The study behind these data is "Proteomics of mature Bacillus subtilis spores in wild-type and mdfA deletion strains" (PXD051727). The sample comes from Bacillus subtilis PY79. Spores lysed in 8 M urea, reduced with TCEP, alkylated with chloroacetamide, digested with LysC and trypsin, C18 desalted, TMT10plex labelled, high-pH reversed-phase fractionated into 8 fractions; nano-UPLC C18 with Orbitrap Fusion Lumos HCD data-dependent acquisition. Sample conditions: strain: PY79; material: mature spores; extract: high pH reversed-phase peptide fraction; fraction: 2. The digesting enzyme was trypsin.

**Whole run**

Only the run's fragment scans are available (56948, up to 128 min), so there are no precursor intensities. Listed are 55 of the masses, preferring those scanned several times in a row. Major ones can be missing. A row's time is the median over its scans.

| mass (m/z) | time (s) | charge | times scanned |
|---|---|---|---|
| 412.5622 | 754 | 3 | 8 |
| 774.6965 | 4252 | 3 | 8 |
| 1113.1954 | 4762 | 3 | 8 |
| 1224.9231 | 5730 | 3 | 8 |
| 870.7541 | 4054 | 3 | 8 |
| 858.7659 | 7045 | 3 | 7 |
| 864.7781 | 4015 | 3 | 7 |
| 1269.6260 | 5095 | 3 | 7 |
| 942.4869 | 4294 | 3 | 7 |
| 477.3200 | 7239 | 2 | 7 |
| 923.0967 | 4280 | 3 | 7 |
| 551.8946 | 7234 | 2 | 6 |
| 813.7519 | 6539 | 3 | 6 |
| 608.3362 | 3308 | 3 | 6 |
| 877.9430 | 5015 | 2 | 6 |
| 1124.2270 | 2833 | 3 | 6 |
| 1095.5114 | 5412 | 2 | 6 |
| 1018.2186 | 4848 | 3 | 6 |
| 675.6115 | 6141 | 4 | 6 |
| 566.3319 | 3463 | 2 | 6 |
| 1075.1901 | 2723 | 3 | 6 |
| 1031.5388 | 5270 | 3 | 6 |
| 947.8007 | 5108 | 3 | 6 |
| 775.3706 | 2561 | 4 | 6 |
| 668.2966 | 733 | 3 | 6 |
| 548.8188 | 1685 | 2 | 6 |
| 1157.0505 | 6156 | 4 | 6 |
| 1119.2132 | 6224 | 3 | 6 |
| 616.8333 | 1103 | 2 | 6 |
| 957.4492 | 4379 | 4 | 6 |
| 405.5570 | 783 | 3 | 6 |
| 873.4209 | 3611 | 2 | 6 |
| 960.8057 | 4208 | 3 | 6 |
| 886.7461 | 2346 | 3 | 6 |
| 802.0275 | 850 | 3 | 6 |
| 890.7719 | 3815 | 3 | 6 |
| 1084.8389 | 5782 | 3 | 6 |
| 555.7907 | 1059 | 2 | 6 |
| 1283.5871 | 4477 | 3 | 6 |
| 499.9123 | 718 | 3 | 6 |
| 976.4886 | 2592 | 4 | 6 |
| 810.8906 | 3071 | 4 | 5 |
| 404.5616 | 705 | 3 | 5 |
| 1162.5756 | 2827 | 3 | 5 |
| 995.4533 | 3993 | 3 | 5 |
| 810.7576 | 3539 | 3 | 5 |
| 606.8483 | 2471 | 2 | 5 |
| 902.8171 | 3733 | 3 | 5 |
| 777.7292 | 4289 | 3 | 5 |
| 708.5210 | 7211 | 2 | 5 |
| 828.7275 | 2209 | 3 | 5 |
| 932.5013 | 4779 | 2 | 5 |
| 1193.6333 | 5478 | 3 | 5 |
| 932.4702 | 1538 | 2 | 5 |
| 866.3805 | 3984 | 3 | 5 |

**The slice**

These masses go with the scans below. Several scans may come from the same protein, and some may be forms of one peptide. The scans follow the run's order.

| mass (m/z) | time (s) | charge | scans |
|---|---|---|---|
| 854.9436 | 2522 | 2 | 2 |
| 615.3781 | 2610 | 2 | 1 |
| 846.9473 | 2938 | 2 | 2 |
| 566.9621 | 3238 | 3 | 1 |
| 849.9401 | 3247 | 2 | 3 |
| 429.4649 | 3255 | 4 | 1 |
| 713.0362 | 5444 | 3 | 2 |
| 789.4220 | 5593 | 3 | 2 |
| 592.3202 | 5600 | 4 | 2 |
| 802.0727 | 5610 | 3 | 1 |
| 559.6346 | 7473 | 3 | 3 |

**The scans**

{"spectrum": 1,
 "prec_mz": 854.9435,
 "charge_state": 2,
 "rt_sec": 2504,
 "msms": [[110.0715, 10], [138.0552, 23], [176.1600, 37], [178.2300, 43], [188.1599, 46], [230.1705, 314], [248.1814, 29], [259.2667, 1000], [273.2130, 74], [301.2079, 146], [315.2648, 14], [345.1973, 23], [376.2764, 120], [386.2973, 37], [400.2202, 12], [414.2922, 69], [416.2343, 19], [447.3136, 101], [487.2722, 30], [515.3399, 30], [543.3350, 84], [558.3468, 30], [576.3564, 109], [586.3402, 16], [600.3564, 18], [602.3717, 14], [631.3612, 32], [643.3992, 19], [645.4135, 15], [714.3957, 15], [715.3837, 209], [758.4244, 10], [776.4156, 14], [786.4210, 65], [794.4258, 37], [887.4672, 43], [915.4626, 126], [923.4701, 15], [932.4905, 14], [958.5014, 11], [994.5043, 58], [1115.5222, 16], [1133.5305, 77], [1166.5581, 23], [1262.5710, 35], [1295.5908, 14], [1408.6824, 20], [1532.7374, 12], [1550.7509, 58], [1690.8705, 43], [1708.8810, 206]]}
Candidates: {"[TMT6plex]-ALEGDAEW[Dioxidation]EAK[TMT6plex]": "90%"}
Matched peaks: whole tag (230.1705), a1 (273.2130), b1 (301.2079), y1 (376.2764), a2 (386.2973), b2 (414.2922), y2 (447.3136), a3 (515.3399), b3 (543.3350), y3-18 (558.3468), y3 (576.3564), b4 (600.3564), b5 (715.3837), a6 (758.4244), y4-18 (776.4156), b6 (786.4210), y4 (794.4258), a7 (887.4672), b7 (915.4626), y5 (923.4701), y6 (994.5043), b8-18 (1115.5222), b8 (1133.5305), y8 (1166.5581), b9 (1262.5710), y9 (1295.5908), y10 (1408.6824), parent (1708.8810)

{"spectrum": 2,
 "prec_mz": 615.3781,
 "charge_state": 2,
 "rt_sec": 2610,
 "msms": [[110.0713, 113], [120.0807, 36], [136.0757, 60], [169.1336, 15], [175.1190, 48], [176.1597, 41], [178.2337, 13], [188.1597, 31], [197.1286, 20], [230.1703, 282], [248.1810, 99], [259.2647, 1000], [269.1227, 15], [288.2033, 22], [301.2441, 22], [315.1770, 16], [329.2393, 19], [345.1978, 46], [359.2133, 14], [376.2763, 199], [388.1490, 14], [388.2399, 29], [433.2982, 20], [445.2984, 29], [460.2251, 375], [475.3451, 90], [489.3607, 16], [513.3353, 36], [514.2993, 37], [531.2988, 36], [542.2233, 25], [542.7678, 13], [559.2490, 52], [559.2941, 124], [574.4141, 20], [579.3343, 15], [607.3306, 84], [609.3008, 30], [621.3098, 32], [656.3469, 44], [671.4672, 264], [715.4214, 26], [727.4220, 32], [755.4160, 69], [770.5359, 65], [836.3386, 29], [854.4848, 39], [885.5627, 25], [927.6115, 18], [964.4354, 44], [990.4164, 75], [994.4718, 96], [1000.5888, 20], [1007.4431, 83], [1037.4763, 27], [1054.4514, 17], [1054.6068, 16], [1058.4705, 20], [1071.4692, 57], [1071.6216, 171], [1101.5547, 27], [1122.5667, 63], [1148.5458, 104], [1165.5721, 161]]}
Candidates: {"[TMT6plex]-DDVPVVK[TMT6plex]": "99%"}
Matched peaks: whole tag (230.1703), b1 (345.1978), y1 (376.2763), b2 (460.2251), y2 (475.3451), a3 (531.2988), b3 (559.2941), y3 (574.4141), b4 (656.3469), y4 (671.4672), a5 (727.4220), b5 (755.4160), y5 (770.5359), b6 (854.4848), y6 (885.5627)

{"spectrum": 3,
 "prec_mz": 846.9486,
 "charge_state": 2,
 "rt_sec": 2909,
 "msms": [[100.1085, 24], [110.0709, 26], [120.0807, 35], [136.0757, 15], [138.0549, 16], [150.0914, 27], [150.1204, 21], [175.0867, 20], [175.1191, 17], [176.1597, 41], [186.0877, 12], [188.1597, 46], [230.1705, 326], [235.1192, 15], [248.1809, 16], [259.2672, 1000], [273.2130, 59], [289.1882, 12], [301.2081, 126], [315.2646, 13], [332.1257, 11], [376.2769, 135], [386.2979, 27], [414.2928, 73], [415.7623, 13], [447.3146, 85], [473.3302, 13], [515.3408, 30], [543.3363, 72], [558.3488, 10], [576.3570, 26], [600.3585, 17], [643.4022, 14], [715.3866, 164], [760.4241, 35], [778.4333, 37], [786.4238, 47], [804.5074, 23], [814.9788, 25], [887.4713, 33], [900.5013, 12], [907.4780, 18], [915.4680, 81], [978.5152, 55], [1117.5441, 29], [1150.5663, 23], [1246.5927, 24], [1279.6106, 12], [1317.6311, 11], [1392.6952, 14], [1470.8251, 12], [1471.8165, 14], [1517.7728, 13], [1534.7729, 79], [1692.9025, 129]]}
Compared with scan 1, this peptide measures about 15.99 Da lighter. The peaks in common include that scan's b3, b4, b5, b6, b7, y1, y2 and y3. Shifted by that mass: scan 1's b8 to 1117.5441, b9 to 1246.5927, y4 to 778.4333, y5 to 907.4780, y6 to 978.5152.
Candidates: {"[TMT6plex]-ALEGDAEW[Oxidation]EAK[TMT6plex]": "90%"}
Matched peaks: whole tag (230.1705), a1 (273.2130), b1 (301.2081), y1 (376.2769), a2 (386.2979), b2 (414.2928), y2 (447.3146), a3 (515.3408), b3 (543.3363), y3-18 (558.3488), y3 (576.3570), b4 (600.3585), b5 (715.3866), y4-18 (760.4241), y4 (778.4333), b6 (786.4238), a7 (887.4713), y5 (907.4780), b7 (915.4680), y6 (978.5152), b8 (1117.5441), y8 (1150.5663), b9 (1246.5927), y9 (1279.6106), b10 (1317.6311), y10 (1392.6952), parent (1692.9025)

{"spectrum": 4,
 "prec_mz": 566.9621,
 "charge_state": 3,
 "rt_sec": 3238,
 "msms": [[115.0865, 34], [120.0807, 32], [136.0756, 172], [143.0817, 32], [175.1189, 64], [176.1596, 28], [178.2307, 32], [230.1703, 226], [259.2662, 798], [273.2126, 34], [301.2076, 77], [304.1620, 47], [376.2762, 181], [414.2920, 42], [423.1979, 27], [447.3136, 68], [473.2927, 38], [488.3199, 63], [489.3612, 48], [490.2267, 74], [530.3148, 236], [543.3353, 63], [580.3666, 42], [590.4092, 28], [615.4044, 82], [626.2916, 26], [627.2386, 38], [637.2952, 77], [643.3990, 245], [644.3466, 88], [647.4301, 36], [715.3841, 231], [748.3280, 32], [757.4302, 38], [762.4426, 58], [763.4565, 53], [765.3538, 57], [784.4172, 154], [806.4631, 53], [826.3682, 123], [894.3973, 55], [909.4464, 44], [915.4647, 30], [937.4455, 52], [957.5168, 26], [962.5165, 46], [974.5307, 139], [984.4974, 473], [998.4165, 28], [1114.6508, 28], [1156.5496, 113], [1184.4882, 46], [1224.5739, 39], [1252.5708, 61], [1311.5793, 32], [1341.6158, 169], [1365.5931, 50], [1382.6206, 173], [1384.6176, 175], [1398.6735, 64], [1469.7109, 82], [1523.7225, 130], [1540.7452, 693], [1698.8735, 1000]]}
Relative to scan 3, this peptide measures about 5.98 Da heavier. Recurring here: scan 3's b1, b2, b3, b5, y1 and y2. Shifted by that mass: that scan's b9 to 1252.5708, y6 to 984.4974, y8 to 1156.5496, y10 to 1398.6735.
Candidates: {"[TMT6plex]-ALEGDAEWEAK[TMT6plex], carrying a sodium ion in place of a proton (+21.982 Da) at an undetermined site": "90%"}
Matched peaks: whole tag (230.1703), a1 (273.2126), b1 (301.2076), y1 (376.2762), b2 (414.2920), y2 (447.3136), b3 (543.3353), b5 (715.3841), y4 (762.4426), a7 (909.4464), b7 (937.4455), y6 (984.4974), y8 (1156.5496), a9 (1224.5739), b9 (1252.5708), y10 (1398.6735), parent (1698.8735)

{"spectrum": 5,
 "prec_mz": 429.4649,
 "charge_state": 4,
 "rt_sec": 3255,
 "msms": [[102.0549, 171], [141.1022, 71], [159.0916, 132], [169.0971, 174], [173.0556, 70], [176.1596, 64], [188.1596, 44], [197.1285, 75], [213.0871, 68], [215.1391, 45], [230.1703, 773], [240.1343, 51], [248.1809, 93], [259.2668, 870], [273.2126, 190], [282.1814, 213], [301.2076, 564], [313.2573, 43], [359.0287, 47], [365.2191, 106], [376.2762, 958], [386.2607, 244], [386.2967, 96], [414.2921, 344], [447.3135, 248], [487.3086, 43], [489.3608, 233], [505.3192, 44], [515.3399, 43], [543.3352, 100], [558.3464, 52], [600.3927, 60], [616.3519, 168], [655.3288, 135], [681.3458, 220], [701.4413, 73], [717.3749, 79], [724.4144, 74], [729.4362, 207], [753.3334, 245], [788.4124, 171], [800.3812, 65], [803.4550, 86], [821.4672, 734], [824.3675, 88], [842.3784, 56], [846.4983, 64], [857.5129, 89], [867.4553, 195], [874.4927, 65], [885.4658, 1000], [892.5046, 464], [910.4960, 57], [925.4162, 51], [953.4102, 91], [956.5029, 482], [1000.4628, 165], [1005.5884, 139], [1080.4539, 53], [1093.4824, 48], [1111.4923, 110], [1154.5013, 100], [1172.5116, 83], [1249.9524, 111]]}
Against scan 1, the neutral mass is about 5.96 Da heavier. The peaks in common include that scan's b1, b2, b3, y1 and y2. Shifted by that mass: scan 1's y8 to 1172.5116.
Candidates: {"[TMT6plex]-ALEGDAEWEAK[TMT6plex] with a calcium ion in place of two protons (+37.947 Da); the site is not settled": "90%"}
Matched peaks: imm(E) (102.0549), imm(W) (159.0916), whole tag (230.1703), a1 (273.2126), b1 (301.2076), y1 (376.2762), a2 (386.2967), b2 (414.2921), y2 (447.3135), a3 (515.3399), b3 (543.3352), y3-18 (558.3464), b5 (753.3334), b6 (824.3675), a7 (925.4162), b7 (953.4102), y8-18 (1154.5013), y8 (1172.5116)

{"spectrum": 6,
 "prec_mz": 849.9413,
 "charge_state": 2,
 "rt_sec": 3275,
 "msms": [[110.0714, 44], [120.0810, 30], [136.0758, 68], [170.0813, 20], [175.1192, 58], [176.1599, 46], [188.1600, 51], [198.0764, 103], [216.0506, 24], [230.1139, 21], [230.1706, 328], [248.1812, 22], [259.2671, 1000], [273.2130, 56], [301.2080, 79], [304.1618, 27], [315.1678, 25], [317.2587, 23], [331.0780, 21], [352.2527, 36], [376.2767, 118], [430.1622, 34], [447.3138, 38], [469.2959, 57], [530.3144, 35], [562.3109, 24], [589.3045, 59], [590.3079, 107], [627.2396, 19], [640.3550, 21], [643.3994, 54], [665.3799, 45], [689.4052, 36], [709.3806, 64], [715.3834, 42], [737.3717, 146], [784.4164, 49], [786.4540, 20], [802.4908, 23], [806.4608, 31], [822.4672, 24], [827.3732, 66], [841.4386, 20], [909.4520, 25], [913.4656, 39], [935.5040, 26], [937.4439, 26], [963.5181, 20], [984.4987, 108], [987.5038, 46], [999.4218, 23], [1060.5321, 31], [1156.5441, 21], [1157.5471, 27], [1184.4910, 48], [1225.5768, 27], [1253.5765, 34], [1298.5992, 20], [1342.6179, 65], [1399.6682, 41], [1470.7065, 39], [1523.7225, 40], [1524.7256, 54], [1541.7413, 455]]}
Candidates: {"[TMT6plex]-ALEGDAEWEAK[TMT6plex] plus a sodium ion in place of a proton (+21.982 Da), site not determined": "40%"}
Matched peaks: whole tag (230.1706), a1 (273.2130), b1 (301.2080), y1 (376.2767), y2 (447.3138), b5 (715.3834), a7 (909.4520), y5 (913.4656), b7 (937.4439), y6 (984.4987), y8 (1156.5441), y8 isotope (1157.5471)

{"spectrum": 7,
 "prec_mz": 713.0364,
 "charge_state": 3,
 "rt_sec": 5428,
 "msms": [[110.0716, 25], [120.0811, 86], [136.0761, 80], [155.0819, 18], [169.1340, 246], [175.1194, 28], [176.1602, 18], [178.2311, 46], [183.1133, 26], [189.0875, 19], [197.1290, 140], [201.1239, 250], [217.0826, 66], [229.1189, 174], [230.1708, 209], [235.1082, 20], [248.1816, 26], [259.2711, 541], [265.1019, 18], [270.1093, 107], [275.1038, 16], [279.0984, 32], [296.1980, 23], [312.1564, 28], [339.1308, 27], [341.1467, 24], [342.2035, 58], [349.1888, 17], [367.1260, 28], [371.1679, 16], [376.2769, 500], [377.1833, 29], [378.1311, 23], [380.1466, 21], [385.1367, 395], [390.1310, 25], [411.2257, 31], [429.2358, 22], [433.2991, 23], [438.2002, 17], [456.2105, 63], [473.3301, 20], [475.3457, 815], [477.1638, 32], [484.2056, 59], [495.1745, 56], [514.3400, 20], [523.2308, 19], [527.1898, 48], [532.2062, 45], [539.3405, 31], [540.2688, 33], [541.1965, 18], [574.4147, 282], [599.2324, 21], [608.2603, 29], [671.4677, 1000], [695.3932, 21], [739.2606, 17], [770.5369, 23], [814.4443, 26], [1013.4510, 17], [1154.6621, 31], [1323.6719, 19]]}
Against scan 2, this peptide measures about 907.35 Da heavier. Shared peaks include that scan's y1, y2, y3, y4 and y5.
Candidates: {"DLLSEYDFPGDDVPVVK[TMT6plex]": "99%"}
Matched peaks: imm(F) (120.0811), imm(Y) (136.0761), internal PG (155.0819), internal VP-28 (169.1340), internal SE-28 (189.0875), internal VP (197.1290), a2 (201.1239), internal SE (217.0826), b2 (229.1189), whole tag (230.1708), internal PGD (270.1093), internal YD (279.0984), internal VPV (296.1980), internal DVP (312.1564), b3 (342.2035), y1 (376.2769), internal SEY (380.1466), internal PGDD (385.1367), b4-18 (411.2257), b4 (429.2358), y2 (475.3457), internal PGDDV (484.2056), internal SEYD (495.1745), b5-18 (540.2688), y3 (574.4147), y4 (671.4677), y5 (770.5369), y9 (1154.6621)

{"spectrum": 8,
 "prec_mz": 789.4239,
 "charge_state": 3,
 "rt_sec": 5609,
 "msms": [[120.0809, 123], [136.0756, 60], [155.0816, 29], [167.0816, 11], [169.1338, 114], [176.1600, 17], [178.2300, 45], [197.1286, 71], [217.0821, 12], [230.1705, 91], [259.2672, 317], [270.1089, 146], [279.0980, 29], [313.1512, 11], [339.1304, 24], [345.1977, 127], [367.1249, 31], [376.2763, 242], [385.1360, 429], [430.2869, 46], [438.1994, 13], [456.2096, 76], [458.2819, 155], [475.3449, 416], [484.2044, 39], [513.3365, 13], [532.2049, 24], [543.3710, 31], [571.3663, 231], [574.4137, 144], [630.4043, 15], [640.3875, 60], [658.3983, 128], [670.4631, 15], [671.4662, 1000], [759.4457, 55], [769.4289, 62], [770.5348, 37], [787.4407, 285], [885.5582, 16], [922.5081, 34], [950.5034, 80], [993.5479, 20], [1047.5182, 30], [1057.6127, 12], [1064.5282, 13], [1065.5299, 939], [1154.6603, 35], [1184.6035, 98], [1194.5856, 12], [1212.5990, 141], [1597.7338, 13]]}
Against scan 7, the neutral mass is about 229.16 Da heavier. Shared peaks include that scan's y1, y2, y3, y4, y5 and y9. Moved by the same mass: that scan's b2 to 458.2819, b3 to 571.3663, b4 to 658.3983.
Candidates: {"[TMT6plex]-DLLSEYDFPGDDVPVVK[TMT6plex]": "99%"}
Matched peaks: imm(F) (120.0809), imm(Y) (136.0756), internal PG (155.0816), internal VP-28 (169.1338), internal VP (197.1286), internal SE (217.0821), whole tag (230.1705), internal PGD (270.1089), internal YD (279.0980), b1 (345.1977), y1 (376.2763), internal PGDD (385.1360), a2 (430.2869), b2 (458.2819), y2 (475.3449), internal PGDDV (484.2044), a3 (543.3710), b3 (571.3663), y3 (574.4137), a4 (630.4043), b4-18 (640.3875), b4 (658.3983), y4 (671.4662), a5 (759.4457), b5-18 (769.4289), y5 (770.5348), b5 (787.4407), y6 (885.5582), a6 (922.5081), b6 (950.5034), b7-18 (1047.5182), y8 (1057.6127), b7 (1065.5299), y9 (1154.6603), a8 (1184.6035), b8-18 (1194.5856), b8 (1212.5990)

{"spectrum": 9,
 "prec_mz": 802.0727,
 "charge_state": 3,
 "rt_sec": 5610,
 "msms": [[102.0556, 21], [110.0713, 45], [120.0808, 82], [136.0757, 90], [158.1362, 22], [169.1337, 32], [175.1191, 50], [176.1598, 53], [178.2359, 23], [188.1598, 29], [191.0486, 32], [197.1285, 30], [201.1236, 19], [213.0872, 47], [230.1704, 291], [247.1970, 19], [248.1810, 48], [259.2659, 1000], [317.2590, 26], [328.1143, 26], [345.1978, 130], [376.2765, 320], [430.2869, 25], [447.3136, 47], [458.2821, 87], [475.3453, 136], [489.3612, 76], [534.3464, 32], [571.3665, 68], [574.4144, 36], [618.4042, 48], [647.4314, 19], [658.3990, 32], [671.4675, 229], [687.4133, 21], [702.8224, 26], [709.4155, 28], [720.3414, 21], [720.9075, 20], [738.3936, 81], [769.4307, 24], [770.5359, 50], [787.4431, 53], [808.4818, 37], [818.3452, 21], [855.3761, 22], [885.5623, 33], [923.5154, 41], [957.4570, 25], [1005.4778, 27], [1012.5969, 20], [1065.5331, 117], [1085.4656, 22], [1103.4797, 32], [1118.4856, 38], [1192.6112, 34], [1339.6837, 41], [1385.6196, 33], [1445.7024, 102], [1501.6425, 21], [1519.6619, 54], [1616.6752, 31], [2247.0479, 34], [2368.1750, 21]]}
Against scan 8, this peptide measures about 37.95 Da heavier. Shared peaks include scan 8's b5, b7, y1, y2, y3, y4, y5 and y6. Moved by the same mass: that scan's y9 to 1192.6112.
Candidates: {"[TMT6plex]-DLLSEYDFPGDDVPVVK[TMT6plex], carrying a calcium ion in place of two protons (+37.947 Da) at an undetermined site": "90%"}
Matched peaks: imm(E) (102.0556), imm(F) (120.0808), imm(Y) (136.0757), whole tag (230.1704), b1 (345.1978), y1 (376.2765), a2 (430.2869), b2 (458.2821), y2 (475.3453), b3 (571.3665), y3 (574.4144), b4 (658.3990), y4 (671.4675), b5-18 (769.4307), y5 (770.5359), b5 (787.4431), y6 (885.5623), b7 (1065.5331), y9 (1192.6112), y10 (1339.6837), b11-18 (1501.6425), b11 (1519.6619), b12-18 (1616.6752)

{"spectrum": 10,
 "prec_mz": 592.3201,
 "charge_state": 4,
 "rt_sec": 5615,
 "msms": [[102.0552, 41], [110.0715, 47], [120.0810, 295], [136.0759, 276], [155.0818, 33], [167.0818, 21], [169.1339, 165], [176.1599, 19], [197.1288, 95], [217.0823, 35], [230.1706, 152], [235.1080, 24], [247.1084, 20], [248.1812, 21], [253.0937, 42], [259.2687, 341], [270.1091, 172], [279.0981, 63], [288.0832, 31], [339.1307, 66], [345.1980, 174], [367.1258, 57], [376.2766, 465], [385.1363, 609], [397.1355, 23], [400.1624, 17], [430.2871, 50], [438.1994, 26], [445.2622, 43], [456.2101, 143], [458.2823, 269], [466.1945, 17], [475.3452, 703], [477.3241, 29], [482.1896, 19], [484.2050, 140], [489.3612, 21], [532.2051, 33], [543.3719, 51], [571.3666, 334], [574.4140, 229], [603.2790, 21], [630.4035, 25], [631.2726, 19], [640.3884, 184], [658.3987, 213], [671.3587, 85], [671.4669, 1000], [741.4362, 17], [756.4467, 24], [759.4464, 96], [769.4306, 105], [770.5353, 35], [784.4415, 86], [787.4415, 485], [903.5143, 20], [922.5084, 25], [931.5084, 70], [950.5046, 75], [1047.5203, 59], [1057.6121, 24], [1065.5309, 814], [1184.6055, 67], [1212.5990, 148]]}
The same neutral mass as scan 8, at another charge and at about the same time. The peaks in common include scan 8's b7, b8, y1, y2, y3, y4, y5 and y8.
Candidates: {"[TMT6plex]-DLLSEYDFPGDDVPVVK[TMT6plex]": "99%"}
Matched peaks: imm(E) (102.0552), imm(F) (120.0810), imm(Y) (136.0759), internal PG (155.0818), internal VP-28 (169.1339), internal VP (197.1288), internal SE (217.0823), whole tag (230.1706), internal PGD (270.1091), internal YD (279.0981), internal GDD (288.0832), b1 (345.1980), y1 (376.2766), internal PGDD (385.1363), a2 (430.2871), b2 (458.2823), y2 (475.3452), internal PGDDV (484.2050), a3 (543.3719), b3 (571.3666), y3 (574.4140), a4 (630.4035), b4-18 (640.3884), b4 (658.3987), y4 (671.4669), a5 (759.4464), b5-18 (769.4306), y5 (770.5353), b5 (787.4415), a6 (922.5084), b6 (950.5046), b7-18 (1047.5203), y8 (1057.6121), b7 (1065.5309), a8 (1184.6055), b8 (1212.5990)

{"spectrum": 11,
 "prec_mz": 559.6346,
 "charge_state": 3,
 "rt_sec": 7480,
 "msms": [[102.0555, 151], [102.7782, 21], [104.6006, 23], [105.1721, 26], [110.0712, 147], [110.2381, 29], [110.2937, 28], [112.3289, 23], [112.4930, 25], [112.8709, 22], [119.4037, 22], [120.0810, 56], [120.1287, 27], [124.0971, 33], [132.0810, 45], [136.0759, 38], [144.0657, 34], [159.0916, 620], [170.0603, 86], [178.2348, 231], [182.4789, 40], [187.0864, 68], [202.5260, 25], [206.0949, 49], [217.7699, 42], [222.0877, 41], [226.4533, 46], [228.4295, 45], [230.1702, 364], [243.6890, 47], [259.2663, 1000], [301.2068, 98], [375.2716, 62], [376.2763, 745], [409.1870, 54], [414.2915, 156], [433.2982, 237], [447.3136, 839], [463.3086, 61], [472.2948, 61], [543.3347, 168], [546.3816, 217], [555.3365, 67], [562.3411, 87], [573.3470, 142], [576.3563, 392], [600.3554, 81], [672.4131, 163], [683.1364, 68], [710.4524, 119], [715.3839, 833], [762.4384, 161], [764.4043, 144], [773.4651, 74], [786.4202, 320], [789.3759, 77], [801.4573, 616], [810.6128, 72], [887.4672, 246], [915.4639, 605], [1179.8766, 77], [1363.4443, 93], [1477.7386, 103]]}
Compared with scan 3, this peptide measures about 16.00 Da lighter. Shared peaks include that scan's b3, b4, b5, b6, b7, y1, y2 and y3. Shifted by that mass: that scan's y4 to 762.4384.
Candidates: {"[TMT6plex]-ALEGDAEWEAK[TMT6plex]": "99%"}
Matched peaks: imm(E) (102.0555), imm(W) (159.0916), whole tag (230.1702), b1 (301.2068), y1 (376.2763), b2 (414.2915), y2 (447.3136), b3 (543.3347), y3 (576.3563), b4 (600.3554), b5 (715.3839), y4 (762.4384), b6 (786.4202), a7 (887.4672), b7 (915.4639)
Probable second peptide in the scan: [TMT6plex]-IETVEISDDAK[TMT6plex]/3 at m/z 559.98, with b2 (472.2948), y3 (562.3411), b3 (573.3470), b4 (672.4131), y5 (764.4043), b5 (801.4573)

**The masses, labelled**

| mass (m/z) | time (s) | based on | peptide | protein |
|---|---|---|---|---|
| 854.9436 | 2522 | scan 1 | [TMT6plex]-ALEGDAEW[Dioxidation]EAK[TMT6plex] | tuf |
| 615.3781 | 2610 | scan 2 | [TMT6plex]-DDVPVVK[TMT6plex] | tuf |
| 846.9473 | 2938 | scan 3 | [TMT6plex]-ALEGDAEW[Oxidation]EAK[TMT6plex] | tuf |
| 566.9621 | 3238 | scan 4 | [TMT6plex]-ALEGDAEWEAK[TMT6plex] + a sodium ion in place of a proton (+21.982 Da) (site open) | tuf |
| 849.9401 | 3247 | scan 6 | [TMT6plex]-ALEGDAEWEAK[TMT6plex], carrying a sodium ion in place of a proton (+21.982 Da) at an undetermined site (only a guess) | tuf, if the peptide is right |
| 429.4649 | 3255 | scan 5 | [TMT6plex]-ALEGDAEWEAK[TMT6plex] + a calcium ion in place of two protons (+37.947 Da) (site open) | tuf |
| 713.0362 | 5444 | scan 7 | DLLSEYDFPGDDVPVVK[TMT6plex] | tuf |
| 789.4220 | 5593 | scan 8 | [TMT6plex]-DLLSEYDFPGDDVPVVK[TMT6plex] | tuf |
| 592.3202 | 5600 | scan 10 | [TMT6plex]-DLLSEYDFPGDDVPVVK[TMT6plex] | tuf |
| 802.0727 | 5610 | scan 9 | [TMT6plex]-DLLSEYDFPGDDVPVVK[TMT6plex] with a calcium ion in place of two protons (+37.947 Da) (unlocalised) | tuf |
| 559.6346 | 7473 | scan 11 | [TMT6plex]-ALEGDAEWEAK[TMT6plex] | tuf |

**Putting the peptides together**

- Scans 1, 2, 3, 4, 5, 7, 8, 9, 10 and 11: 3 peptides of Elongation factor Tu (tuf, P33166). These scans cover residues 157-173 and 179-189 of its 396 residues. Scan 6 may belong here too.